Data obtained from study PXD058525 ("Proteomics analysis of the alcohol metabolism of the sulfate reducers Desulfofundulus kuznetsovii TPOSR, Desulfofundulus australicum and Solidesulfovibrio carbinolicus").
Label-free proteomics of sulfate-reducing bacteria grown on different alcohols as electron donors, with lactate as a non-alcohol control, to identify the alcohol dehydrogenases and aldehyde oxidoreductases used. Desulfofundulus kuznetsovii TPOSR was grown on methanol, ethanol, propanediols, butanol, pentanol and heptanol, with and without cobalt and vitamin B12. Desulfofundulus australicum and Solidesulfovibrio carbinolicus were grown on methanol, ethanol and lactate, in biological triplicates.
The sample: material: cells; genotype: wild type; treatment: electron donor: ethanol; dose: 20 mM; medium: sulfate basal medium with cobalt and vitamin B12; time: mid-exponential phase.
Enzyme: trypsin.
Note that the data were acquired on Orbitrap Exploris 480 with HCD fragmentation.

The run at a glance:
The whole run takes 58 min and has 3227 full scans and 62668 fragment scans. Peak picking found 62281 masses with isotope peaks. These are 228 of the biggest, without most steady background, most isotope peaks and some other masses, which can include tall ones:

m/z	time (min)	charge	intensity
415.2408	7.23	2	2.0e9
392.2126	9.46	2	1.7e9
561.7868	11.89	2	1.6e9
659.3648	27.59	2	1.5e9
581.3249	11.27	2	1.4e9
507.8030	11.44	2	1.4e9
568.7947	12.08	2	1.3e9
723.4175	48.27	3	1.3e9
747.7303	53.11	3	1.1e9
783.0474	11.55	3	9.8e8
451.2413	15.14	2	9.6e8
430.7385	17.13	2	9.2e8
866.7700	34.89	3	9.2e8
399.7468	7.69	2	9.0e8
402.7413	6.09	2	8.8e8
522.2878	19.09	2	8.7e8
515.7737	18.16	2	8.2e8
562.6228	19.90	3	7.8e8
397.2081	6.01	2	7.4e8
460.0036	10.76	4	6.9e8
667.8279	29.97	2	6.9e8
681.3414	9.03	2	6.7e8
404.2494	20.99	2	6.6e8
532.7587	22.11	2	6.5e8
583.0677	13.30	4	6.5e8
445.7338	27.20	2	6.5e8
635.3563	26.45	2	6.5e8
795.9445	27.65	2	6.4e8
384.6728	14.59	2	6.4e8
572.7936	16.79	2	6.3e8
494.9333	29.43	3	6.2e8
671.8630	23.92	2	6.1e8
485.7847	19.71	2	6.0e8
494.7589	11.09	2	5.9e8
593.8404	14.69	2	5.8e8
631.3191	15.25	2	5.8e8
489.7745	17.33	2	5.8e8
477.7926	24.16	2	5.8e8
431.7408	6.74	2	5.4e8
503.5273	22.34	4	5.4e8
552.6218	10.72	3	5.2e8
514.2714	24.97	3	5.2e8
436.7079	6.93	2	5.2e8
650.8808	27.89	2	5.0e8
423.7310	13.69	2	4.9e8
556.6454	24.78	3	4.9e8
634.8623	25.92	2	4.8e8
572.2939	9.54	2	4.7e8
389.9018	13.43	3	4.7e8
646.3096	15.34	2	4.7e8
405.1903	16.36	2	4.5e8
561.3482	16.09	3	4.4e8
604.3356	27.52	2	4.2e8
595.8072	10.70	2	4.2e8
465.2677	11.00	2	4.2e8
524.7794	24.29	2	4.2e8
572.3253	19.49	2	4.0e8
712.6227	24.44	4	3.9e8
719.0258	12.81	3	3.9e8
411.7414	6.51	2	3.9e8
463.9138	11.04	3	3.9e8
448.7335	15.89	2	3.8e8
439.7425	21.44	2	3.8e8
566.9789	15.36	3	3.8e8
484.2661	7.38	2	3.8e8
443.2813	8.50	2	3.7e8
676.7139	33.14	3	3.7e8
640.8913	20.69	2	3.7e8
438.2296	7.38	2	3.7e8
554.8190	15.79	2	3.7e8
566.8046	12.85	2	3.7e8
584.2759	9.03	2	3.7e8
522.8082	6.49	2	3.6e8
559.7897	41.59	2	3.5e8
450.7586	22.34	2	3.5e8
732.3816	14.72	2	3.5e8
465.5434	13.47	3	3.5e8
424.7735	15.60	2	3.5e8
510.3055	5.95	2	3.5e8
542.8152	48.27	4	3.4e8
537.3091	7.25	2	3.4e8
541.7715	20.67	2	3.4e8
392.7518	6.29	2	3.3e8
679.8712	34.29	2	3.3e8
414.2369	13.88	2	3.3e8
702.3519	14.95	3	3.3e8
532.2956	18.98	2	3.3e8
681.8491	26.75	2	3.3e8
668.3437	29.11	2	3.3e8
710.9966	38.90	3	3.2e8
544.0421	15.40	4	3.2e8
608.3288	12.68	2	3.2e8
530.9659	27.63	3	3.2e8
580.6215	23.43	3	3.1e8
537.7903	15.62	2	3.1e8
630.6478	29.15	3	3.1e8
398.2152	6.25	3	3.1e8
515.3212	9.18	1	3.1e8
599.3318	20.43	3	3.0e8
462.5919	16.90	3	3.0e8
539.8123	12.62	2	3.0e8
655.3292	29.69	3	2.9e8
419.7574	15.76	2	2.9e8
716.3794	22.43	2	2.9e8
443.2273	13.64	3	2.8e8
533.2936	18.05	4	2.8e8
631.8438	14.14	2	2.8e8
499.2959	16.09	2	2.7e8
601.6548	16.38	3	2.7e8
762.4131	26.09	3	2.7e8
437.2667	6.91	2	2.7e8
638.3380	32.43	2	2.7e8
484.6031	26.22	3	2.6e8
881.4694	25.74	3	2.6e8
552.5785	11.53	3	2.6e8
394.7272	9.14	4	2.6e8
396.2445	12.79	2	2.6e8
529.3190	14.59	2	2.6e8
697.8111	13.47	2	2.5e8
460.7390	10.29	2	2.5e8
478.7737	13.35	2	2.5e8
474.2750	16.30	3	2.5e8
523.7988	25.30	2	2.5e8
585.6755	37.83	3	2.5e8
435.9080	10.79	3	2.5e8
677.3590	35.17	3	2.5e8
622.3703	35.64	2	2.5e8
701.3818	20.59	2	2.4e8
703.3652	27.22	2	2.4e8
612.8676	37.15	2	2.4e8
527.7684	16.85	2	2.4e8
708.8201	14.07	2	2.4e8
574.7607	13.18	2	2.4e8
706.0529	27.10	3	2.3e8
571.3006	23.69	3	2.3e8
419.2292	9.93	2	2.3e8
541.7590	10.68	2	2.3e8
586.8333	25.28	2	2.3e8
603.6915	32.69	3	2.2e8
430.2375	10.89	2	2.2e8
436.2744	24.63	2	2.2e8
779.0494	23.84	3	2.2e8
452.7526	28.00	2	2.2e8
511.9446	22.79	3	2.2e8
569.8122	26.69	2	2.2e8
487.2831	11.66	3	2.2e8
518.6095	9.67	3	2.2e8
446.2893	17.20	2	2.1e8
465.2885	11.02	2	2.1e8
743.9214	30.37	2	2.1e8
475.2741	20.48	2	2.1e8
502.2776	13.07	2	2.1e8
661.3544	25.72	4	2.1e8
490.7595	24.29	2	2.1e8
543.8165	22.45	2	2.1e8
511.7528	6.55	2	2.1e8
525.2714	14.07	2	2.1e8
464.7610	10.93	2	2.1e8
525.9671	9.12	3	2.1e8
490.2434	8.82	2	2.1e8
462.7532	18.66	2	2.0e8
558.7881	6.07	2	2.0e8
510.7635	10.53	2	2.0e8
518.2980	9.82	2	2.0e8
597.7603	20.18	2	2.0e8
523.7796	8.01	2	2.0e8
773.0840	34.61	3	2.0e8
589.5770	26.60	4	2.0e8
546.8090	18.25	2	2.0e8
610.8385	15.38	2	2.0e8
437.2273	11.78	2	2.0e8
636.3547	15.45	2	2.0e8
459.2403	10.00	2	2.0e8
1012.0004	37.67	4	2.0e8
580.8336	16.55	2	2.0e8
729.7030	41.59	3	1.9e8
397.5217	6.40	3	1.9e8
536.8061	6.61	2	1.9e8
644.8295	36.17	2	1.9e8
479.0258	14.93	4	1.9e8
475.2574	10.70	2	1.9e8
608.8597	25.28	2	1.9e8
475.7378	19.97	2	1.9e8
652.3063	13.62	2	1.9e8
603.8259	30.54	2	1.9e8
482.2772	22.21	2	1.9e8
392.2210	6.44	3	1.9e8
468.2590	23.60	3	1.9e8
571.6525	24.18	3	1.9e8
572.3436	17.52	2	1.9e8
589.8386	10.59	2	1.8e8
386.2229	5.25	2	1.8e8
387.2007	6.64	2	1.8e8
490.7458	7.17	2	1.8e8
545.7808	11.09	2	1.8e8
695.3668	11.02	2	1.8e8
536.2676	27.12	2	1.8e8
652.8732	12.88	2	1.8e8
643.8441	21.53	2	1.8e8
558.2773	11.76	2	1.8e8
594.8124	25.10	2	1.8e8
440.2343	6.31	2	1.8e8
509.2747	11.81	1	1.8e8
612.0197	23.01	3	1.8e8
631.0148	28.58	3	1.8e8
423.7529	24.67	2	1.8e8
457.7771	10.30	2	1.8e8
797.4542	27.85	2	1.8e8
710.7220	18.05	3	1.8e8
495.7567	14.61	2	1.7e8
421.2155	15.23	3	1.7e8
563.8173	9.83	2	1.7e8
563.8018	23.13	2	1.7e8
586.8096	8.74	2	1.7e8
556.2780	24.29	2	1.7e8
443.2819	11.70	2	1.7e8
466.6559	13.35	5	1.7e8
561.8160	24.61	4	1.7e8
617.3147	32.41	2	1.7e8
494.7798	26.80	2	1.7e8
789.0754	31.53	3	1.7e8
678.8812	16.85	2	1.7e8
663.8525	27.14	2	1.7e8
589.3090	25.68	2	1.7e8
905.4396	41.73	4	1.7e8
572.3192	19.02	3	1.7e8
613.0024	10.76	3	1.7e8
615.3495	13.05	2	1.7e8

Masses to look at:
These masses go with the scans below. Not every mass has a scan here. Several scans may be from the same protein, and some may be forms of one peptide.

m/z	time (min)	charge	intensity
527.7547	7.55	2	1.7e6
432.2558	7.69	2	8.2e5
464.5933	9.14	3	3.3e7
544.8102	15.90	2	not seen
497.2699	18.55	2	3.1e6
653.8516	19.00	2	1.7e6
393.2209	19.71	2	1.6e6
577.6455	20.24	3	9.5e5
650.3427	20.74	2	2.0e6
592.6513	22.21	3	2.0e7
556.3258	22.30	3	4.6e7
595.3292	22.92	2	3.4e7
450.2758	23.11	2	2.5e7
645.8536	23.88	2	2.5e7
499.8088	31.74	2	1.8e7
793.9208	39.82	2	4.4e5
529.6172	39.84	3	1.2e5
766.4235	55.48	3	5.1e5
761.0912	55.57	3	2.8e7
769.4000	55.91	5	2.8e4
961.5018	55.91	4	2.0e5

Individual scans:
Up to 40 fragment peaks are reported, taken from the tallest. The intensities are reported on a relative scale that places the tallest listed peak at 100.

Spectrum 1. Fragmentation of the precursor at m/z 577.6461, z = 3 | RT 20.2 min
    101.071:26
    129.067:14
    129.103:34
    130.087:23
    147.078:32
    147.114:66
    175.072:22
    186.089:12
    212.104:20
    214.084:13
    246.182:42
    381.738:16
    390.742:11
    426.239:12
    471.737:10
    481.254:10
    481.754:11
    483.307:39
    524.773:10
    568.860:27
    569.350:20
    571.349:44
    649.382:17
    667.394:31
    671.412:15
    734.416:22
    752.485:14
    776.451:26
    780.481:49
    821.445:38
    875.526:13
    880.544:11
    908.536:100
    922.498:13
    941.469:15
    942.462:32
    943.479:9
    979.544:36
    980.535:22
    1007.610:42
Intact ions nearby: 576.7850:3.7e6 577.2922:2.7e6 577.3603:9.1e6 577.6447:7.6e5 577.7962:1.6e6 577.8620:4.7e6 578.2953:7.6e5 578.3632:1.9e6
Best match: GQDQNAQLVSLSDKVK at M+1
Confidence: strong, 90%
Next best: none close
Peak identities:
y1	147.114
y2	246.182
y7	776.451
y8	875.526
b2	186.089
y1-H2O	129.103
y1-NH3	130.087
y6-H2O	671.412
imm Q	101.071

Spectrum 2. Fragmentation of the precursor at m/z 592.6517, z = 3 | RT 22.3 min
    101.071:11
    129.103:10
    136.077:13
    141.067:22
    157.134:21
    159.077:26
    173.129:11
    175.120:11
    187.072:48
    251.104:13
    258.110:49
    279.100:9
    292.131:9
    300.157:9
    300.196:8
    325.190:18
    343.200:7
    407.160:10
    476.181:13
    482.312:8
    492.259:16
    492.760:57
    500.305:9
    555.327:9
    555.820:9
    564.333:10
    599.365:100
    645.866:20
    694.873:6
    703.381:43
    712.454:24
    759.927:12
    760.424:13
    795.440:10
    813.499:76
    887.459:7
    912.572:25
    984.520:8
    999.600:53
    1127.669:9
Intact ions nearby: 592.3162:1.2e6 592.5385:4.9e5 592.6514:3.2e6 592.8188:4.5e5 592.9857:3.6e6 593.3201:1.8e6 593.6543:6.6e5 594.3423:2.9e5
Best match: ADAIDYQSVTLPAQKR
Confidence: very strong, 99%
Next best: none close
Peak identities:
y1	175.120
y5	599.365
y6	712.454
y7	813.499
y8	912.572
y9	999.600
y9²⁺	500.305
y10	1127.669
y10²⁺	564.333
y11²⁺	645.866
y12²⁺	703.381
y13²⁺	759.927
y14²⁺	795.440
b2	187.072
b3	258.110
y10-H2O²⁺	555.327
y10-NH3²⁺	555.820
a2	159.077
int(DY-CO)	251.104
int(DY)	279.100
int(YQ)	292.131
int(DAI)	300.157
int(DYQ)	407.160
imm Q	101.071
imm Y	136.077
y13²⁺ M+1	760.424

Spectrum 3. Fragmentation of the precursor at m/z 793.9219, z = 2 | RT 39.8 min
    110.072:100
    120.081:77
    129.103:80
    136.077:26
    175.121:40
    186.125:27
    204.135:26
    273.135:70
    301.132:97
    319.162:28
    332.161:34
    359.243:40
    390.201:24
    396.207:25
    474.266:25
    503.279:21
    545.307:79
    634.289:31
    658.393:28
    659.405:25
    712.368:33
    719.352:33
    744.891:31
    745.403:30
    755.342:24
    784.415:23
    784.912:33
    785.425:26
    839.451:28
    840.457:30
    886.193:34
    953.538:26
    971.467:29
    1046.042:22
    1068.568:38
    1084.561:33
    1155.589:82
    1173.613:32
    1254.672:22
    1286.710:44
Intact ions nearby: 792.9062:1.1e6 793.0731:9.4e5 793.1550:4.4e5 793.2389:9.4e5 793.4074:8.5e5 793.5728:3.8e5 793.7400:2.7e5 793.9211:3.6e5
Best match: HYIEWIELIADGK
Confidence: very strong, 99%
Next best: none close
Peak identities:
y2	204.135
y3	319.162
y4	390.201
y5	503.279
y7	745.403
y10	1173.613
y11	1286.710
b2	301.132
b7	971.467
b8	1084.561
y1-H2O	129.103
y2-H2O	186.125
y10-H2O	1155.589
b3-H2O	396.207
a2	273.135
prec-H2O²⁺	784.912
imm H	110.072
imm Y	136.077

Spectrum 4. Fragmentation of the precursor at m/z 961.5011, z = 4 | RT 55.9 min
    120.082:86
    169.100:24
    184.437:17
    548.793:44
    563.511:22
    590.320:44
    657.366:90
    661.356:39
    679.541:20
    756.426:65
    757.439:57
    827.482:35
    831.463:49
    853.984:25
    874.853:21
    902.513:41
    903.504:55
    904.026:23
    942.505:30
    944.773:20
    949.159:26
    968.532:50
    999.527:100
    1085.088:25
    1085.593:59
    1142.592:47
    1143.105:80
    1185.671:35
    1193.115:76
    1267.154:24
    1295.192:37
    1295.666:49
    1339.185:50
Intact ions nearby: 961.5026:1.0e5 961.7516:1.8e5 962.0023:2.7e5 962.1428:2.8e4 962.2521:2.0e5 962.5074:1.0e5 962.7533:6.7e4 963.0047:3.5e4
Best match: APFELVVADGPASGFTDSFEVAEALHAVIAGIAGLDASK
Confidence: strong, 90%
Next best: none close
Peak identities:
y6	590.320
y7	661.356
y9	831.463
y10	902.513
y13	1185.671
y18²⁺	853.984
y19²⁺	903.504
y22²⁺	1085.088
y23²⁺	1142.592
y24²⁺	1193.115
y26²⁺	1295.192
b2	169.100
b6	657.366
b7	756.426
b8	827.482
b9	942.505
b10	999.527
imm F	120.082
y22²⁺ M+1	1085.593

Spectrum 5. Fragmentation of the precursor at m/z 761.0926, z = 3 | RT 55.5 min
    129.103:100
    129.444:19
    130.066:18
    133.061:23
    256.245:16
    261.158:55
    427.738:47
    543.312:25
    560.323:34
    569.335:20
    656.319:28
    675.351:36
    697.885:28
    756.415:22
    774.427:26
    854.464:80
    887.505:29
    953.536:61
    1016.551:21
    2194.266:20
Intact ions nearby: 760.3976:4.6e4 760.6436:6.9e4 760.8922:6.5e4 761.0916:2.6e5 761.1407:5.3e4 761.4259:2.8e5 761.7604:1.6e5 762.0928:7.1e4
Best match: VVKDTPVDVIAQEIVDWLKN
Confidence: very strong, 99%
Next best: none close
Peak identities:
y1	133.061
y2	261.158
y4	560.323
y5	675.351
y6	774.427
y7	887.505
y8	1016.551
b5	543.312
b8	854.464
b8²⁺	427.738
b9	953.536
b11²⁺	569.335
b13²⁺	697.885
y6-H2O	756.415

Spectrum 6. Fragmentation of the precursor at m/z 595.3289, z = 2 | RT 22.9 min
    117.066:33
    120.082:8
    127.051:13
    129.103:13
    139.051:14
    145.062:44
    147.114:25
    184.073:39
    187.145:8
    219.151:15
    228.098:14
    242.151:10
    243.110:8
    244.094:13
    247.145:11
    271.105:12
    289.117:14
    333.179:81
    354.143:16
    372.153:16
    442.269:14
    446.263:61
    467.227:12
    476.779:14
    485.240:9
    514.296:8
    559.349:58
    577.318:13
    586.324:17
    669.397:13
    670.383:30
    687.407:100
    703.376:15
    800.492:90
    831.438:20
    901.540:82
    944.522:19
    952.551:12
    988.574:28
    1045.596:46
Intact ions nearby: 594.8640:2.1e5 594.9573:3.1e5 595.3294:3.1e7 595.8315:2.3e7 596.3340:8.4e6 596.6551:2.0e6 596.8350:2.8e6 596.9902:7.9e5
Best match: GSGSTLQILGEK
Confidence: very strong, 99%
Next best: none close
Peak identities:
y1	147.114
y3	333.179
y4	446.263
y5	559.349
y6	687.407
y7	800.492
y8	901.540
y9	988.574
y10	1045.596
b2	145.062
b4	289.117
y1-H2O	129.103
y6-H2O	669.397
y6-NH3	670.383
y8-H2O²⁺	442.269
y10-H2O²⁺	514.296
b2-H2O	127.051
b3-H2O	184.073
b4-H2O	271.105
b5-H2O	372.153
b6-H2O	485.240
a2	117.066
prec-H2O²⁺	586.324
int(LQ)	242.151

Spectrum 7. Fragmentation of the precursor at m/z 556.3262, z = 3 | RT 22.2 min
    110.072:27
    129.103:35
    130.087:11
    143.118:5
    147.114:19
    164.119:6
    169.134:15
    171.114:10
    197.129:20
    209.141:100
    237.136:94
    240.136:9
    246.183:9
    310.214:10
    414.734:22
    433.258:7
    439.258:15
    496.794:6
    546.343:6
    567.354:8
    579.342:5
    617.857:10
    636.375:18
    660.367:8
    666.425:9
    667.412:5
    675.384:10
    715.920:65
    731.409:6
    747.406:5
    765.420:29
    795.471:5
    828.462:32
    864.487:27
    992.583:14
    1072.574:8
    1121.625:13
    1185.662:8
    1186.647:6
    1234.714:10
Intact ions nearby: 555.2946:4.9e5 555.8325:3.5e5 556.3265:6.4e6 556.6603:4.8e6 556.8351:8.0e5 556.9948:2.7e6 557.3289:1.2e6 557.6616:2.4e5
Best match: HVPVIEKVEGGYLVK
Confidence: very strong, 99%
Next best: none close
Peak identities:
y1	147.114
y2	246.183
y6	636.375
y7	765.420
y8	864.487
y9	992.583
y9²⁺	496.794
y10	1121.625
y11	1234.714
y11²⁺	617.857
y13²⁺	715.920
b2	237.136
b4	433.258
b5	546.343
b6	675.384
y1-H2O	129.103
y1-NH3	130.087
y7-H2O	747.406
a2	209.141
int(VP-CO)	169.134
int(VP)	197.129
int(PVI)	310.214
int(PVIE)	439.258
int(PVIEK)	567.354
int(PVIEKV)	666.425
imm H	110.072

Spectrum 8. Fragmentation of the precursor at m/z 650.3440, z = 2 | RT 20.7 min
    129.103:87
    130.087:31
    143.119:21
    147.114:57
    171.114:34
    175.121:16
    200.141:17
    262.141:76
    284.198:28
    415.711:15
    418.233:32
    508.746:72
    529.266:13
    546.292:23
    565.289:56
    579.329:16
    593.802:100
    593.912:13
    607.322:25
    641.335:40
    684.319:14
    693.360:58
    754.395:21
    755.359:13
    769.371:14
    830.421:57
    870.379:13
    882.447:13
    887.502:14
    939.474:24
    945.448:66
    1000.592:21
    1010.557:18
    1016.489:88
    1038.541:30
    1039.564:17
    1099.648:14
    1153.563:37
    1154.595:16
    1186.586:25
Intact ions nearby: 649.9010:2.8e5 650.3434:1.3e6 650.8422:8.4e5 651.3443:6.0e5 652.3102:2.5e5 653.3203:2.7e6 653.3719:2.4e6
Best match: LGIADHFQGVDK
Confidence: very strong, 99%
Next best: none close
Peak identities:
y1	147.114
y2	262.141
y4	418.233
y5	546.292
y6	693.360
y7	830.421
y7²⁺	415.711
y8	945.448
y9	1016.489
y9²⁺	508.746
y10²⁺	565.289
y11	1186.586
y11²⁺	593.802
b2	171.114
b3	284.198
b6	607.322
b7	754.395
b8	882.447
b9	939.474
b10	1038.541
b11	1153.563
y1-H2O	129.103
y1-NH3	130.087
y5-NH3	529.266
a2	143.119
a6	579.329
prec-H2O²⁺	641.335

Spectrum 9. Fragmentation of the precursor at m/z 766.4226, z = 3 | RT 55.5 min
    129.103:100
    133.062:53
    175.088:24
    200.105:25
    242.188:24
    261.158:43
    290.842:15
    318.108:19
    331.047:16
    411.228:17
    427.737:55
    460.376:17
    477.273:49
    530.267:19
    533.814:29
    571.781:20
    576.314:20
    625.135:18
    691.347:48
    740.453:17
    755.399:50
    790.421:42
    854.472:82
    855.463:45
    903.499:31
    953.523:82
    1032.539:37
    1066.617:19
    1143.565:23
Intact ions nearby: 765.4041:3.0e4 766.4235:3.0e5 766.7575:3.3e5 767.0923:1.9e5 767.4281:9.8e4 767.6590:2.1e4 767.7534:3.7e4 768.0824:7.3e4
Relative to scan 5, the neutral mass is about 15.99 Da heavier. Recurring here: scan 5's b8, b8²⁺, y1 and y2. Moved by the same mass: that scan's y4 to 576.314, y5 to 691.347, y6 to 790.421, y7 to 903.499, y8 to 1032.539.
Best match: VVKDTPVDVIAQEIVDW[Oxidation]LKN
Confidence: moderate, 70%
Next best: none close
Peak identities:
y1	133.062
y2	261.158
y4	576.314
y5	691.347
y6	790.421
y7	903.499
y8	1032.539
b8	854.472
b8²⁺	427.737
b9²⁺	477.273
b10	1066.617
b10²⁺	533.814
y9-NH3	1143.565
int(AQ)	200.105
int(LK)	242.188
int(DW[Oxidation])	318.108
int(PVDV)	411.228
int(IVDW[Oxidation])	530.267

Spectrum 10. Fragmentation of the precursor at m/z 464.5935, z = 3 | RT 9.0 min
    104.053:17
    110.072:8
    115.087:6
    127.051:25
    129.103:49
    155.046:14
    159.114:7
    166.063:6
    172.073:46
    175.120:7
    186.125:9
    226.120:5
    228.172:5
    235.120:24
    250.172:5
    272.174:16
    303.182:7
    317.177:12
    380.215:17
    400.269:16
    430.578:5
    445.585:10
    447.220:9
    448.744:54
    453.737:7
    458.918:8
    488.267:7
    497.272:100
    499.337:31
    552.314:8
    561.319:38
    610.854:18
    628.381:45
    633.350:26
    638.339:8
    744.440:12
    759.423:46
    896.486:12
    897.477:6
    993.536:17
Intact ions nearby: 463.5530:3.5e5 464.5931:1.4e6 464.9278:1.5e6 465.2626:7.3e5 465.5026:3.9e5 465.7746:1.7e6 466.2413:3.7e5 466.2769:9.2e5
Best match: unknown

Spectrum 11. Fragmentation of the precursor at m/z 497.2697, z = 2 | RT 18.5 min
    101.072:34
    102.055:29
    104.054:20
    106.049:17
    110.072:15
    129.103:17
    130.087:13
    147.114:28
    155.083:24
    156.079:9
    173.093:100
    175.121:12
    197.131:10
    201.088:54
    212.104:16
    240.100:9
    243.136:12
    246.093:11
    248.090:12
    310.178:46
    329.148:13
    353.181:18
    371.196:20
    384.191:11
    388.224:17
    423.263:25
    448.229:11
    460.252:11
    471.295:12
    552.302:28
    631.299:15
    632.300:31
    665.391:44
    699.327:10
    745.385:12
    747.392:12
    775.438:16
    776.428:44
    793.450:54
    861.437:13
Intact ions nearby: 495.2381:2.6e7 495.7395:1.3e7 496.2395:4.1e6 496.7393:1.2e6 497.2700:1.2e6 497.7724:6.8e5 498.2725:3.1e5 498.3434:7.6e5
Best match: AEQLEIYK
Confidence: very strong, 99%
Next best: none close
Peak identities:
y1	147.114
y2	310.178
y3	423.263
y4	552.302
y5	665.391
y6	793.450
b2	201.088
b3	329.148
y1-H2O	129.103
y1-NH3	130.087
y6-H2O	775.438
y6-NH3	776.428
y6-H2O²⁺	388.224
a2	173.093
int(LE)	243.136
int(EQL-H2O)	353.181
int(EQL)	371.196
imm Q	101.072
imm E	102.055

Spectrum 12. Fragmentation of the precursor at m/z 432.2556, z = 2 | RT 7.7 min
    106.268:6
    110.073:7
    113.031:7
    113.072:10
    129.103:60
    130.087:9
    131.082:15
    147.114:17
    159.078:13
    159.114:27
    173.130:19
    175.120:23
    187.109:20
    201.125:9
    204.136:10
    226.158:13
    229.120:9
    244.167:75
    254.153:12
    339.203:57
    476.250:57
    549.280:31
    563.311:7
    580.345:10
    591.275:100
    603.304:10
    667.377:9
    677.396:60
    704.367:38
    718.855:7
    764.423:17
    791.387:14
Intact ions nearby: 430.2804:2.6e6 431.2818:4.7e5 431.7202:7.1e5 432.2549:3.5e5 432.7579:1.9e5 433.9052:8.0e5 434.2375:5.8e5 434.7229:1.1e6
Best match: VSPFTGKK
Confidence: moderate, 80%
Next best: none close
Peak identities:
y1	147.114
y5	580.345
y6	677.396
y6²⁺	339.203
y7	764.423
b2	187.109
y1-H2O	129.103
y1-NH3	130.087
y5-NH3	563.311
a2	159.114

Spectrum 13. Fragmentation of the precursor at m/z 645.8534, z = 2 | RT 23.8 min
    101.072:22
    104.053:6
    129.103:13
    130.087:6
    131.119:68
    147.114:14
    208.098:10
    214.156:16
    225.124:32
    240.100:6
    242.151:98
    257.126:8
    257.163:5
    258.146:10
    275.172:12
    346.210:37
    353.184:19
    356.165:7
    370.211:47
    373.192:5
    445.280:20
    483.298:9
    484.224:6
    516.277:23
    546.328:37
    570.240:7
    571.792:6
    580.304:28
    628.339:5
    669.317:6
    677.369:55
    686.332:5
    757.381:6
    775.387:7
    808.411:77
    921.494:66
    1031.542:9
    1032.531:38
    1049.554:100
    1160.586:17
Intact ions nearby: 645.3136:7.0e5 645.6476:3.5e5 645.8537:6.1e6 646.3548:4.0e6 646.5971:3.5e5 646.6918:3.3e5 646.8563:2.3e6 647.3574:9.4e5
Best match: LQQLMMTVAQK
Confidence: very strong, 99%
Next best: none close
Peak identities:
y1	147.114
y2	275.172
y3	346.210
y4	445.280
y5	546.328
y6	677.369
y7	808.411
y8	921.494
y9	1049.554
b2	242.151
b3	370.211
b4	483.298
y1-H2O	129.103
y1-NH3	130.087
y2-H2O	257.163
y2-NH3	258.146
y9-H2O	1031.542
y9-NH3	1032.531
y9-H2O²⁺	516.277
y10-NH3	1160.586
y10-H2O²⁺	580.304
b2-NH3	225.124
b3-NH3	353.184
a2	214.156
int(QQ)	257.126
int(QLM)	373.192
imm Q	101.072
imm M	104.053

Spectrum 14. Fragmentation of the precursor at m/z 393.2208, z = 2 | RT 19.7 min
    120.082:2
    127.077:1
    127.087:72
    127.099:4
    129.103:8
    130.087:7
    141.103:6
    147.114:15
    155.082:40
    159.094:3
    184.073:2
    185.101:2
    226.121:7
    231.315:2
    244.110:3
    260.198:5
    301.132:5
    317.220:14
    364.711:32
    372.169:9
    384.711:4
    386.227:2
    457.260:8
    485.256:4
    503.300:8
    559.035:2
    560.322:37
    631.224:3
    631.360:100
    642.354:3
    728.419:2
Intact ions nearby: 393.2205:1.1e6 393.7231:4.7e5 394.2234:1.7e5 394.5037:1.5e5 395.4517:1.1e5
Best match: GPAGWGLK
Confidence: very strong, 99%
Next best: none close
Peak identities:
y1	147.114
y2	260.198
y3	317.220
y4	503.300
y5	560.322
y6	631.360
y7	728.419
y7²⁺	364.711
b2	155.082
b3	226.121
y1-H2O	129.103
y1-NH3	130.087
a2	127.087
prec-NH3²⁺	384.711
int(GW)	244.110
int(GWG)	301.132
int(AGWG)	372.169
imm W	159.094

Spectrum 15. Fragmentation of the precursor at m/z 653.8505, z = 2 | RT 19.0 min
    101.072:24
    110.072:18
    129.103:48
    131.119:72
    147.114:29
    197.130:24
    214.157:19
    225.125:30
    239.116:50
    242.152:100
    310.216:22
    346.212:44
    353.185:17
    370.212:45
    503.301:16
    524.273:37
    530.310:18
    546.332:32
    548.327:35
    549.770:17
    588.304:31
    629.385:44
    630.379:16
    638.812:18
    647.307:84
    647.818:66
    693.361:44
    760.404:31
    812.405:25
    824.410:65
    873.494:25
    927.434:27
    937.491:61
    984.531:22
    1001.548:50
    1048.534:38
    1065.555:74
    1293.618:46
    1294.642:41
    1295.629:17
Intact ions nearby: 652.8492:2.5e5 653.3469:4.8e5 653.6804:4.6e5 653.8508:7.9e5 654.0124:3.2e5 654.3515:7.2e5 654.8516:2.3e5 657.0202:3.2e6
Compared with scan 13, this peptide measures about 15.99 Da heavier. The peaks in common include that scan's b2, b3, y1, y3 and y5. Shifted by that mass: that scan's y6 to 693.361, y7 to 824.410, y8 to 937.491, y9 to 1065.555.
Best match: LQQLMM[Oxidation]TVAQK
Confidence: strong, 95%
Next best: none close
Peak identities:
y1	147.114
y3	346.212
y5	546.332
y6	693.361
y7	824.410
y8	937.491
y9	1065.555
b2	242.152
b3	370.212
y1-H2O	129.103
y7-CH4SO	760.404
y8-CH4SO	873.494
y9-CH4SO	1001.548
y9-NH3	1048.534
y9-H2O²⁺	524.273
y10-H2O²⁺	588.304
b2-NH3	225.125
b3-NH3	353.185
a2	214.157
imm Q	101.072

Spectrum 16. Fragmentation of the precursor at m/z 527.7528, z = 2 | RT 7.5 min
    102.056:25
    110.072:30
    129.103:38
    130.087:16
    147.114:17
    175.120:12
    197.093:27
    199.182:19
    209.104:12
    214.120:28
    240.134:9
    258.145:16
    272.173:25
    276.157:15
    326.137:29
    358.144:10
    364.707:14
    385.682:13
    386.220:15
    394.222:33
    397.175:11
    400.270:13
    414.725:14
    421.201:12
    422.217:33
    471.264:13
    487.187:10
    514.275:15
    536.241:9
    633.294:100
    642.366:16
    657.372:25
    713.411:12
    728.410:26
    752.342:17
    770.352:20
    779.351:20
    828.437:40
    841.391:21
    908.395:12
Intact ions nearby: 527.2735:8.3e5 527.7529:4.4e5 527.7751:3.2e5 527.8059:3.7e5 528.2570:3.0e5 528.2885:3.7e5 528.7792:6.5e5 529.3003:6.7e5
Best match: GGVAHPMEEK
Confidence: strong, 90%
Next best: none close
Peak identities:
y1	147.114
y2	276.157
y4	536.241
y5	633.294
y6	770.352
y6²⁺	385.682
y7	841.391
y7²⁺	421.201
b3	214.120
b5	422.217
b8	779.351
b9	908.395
y1-H2O	129.103
y1-NH3	130.087
y2-H2O	258.145
y6-H2O	752.342
a5	394.222
int(AH)	209.104
int(PME)	358.144
int(PMEE)	487.187
imm E	102.056
imm H	110.072

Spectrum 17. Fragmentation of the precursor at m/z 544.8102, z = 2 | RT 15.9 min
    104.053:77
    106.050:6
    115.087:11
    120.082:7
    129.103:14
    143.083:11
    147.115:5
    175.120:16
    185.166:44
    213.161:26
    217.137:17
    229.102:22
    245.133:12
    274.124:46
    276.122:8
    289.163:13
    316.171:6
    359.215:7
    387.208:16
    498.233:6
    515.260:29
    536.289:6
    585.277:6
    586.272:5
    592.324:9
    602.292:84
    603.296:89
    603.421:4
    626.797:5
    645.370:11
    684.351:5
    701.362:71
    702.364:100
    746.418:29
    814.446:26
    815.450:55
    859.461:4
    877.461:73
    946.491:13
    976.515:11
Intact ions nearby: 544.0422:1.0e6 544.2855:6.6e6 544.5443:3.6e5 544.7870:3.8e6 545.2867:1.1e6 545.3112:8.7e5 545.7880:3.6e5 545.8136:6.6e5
Best match: no peptide assigned
Some peaks fit a peptide that may have been co-isolated: AAMLVSPENR, 2+, precursor 544.29. Ions: b2 143.083, y1 175.120, b3 274.124, y2 289.163, b4 387.208, y4 515.260, y5 602.292, y6 701.362, y7 814.446

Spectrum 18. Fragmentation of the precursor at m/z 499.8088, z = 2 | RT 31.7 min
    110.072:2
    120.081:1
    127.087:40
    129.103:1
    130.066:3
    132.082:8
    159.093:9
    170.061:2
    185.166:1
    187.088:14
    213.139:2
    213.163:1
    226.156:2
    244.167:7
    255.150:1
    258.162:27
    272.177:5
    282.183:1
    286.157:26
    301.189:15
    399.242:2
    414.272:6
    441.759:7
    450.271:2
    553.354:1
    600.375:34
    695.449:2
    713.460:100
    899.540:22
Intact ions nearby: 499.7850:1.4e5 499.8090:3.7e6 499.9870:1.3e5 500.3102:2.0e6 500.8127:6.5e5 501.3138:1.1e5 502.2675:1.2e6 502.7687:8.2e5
Best match: VWLVSLGPK
Confidence: very strong, 99%
Next best: none close
Peak identities:
y2	244.167
y3	301.189
y4	414.272
y6	600.375
y7	713.460
y8	899.540
y8²⁺	450.271
b2	286.157
b3	399.242
y1-H2O	129.103
y2-H2O	226.156
y7-H2O	695.449
y8-NH3²⁺	441.759
a2	258.162
int(LV-CO)	185.166
int(LV)	213.163
imm W	159.093

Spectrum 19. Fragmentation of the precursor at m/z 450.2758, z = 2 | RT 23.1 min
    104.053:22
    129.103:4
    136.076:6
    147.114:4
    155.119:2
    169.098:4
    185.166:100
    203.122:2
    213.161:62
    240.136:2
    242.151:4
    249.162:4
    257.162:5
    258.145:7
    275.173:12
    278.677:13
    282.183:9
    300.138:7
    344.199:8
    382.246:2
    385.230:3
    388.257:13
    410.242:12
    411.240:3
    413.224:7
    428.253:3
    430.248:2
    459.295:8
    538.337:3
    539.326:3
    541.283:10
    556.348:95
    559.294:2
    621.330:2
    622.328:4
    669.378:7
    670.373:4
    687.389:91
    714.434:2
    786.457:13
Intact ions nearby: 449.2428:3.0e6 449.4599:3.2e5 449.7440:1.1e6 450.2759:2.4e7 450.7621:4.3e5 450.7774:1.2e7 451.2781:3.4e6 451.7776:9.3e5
Best match: LVMPALQK
Confidence: very strong, 99%
Next best: none close
Peak identities:
y1	147.114
y2	275.173
y3	388.257
y4	459.295
y5	556.348
y5²⁺	278.677
y6	687.389
y7	786.457
b2	213.161
b3	344.199
y1-H2O	129.103
y2-H2O	257.162
y2-NH3	258.145
y5-NH3	539.326
a2	185.166
int(PA)	169.098
int(LQ)	242.151
int(PAL)	282.183
int(MPA)	300.138
int(PALQ)	410.242
int(MPAL)	413.224
imm M	104.053

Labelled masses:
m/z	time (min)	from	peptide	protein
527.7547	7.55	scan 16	GGVAHPMEEK	Desulfoferrodoxin (A0A4P6HKW4)
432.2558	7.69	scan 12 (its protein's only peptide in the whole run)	VSPFTGKK (uncertain)	Peptidase M24 (A0A4P6I1X4), if the peptide is right (rests on one peptide)
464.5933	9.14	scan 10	not assigned	-
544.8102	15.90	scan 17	not assigned	-
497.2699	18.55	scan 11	AEQLEIYK	Desulfoferrodoxin (A0A4P6HKW4)
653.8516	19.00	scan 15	LQQLMM[Oxidation]TVAQK	Electron transfer flavoprotein subunit beta (A0A4P6HH11)
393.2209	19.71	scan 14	GPAGWGLK	Electron transfer flavoprotein subunit beta (A0A4P6HH11)
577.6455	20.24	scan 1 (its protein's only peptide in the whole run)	GQDQNAQLVSLSDKVK at M+1	Peptidase M24 (A0A4P6I1X4) (rests on one peptide)
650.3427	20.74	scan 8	LGIADHFQGVDK	Electron transfer flavoprotein subunit beta (A0A4P6HH11)
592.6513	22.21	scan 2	ADAIDYQSVTLPAQKR	Electron transfer flavoprotein subunit beta (A0A4P6HH11)
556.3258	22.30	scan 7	HVPVIEKVEGGYLVK	Desulfoferrodoxin (A0A4P6HKW4)
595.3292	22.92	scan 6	GSGSTLQILGEK	Electron transfer flavoprotein subunit beta (A0A4P6HH11)
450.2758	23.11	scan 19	LVMPALQK	Electron transfer flavoprotein subunit beta (A0A4P6HH11)
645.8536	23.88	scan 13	LQQLMMTVAQK	Electron transfer flavoprotein subunit beta (A0A4P6HH11)
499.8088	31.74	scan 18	VWLVSLGPK	Electron transfer flavoprotein subunit beta (A0A4P6HH11)
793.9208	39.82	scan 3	HYIEWIELIADGK	Desulfoferrodoxin (A0A4P6HKW4)
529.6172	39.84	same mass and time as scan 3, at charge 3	HYIEWIELIADGK	Desulfoferrodoxin (A0A4P6HKW4)
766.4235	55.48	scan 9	VVKDTPVDVIAQEIVDW[Oxidation]LKN (uncertain)	Electron transfer flavoprotein subunit beta (A0A4P6HH11), if the peptide is right
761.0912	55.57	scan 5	VVKDTPVDVIAQEIVDWLKN	Electron transfer flavoprotein subunit beta (A0A4P6HH11)
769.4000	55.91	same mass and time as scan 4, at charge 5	APFELVVADGPASGFTDSFEVAEALHAVIAGIAGLDASK	Electron transfer flavoprotein subunit beta (A0A4P6HH11)
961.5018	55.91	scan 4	APFELVVADGPASGFTDSFEVAEALHAVIAGIAGLDASK	Electron transfer flavoprotein subunit beta (A0A4P6HH11)

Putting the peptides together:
- Scans 2, 4, 5, 6, 8, 13, 14, 15, 18 and 19: 9 peptides of Electron transfer flavoprotein subunit beta (C3Y92_01765, A0A4P6HH11, Solidesulfovibrio carbinolicus). These scans cover residues 23-30, 62-70, 73-122, 135-158, 213-220, 228-243 and 247-266 of its 266 residues. Scan 9 may belong here too.
- Scans 3, 7, 11 and 16: 4 peptides of Desulfoferrodoxin (C3Y92_07990, A0A4P6HKW4, Solidesulfovibrio carbinolicus). These scans cover residues 2-9, 49-63 and 65-87 of its 125 residues.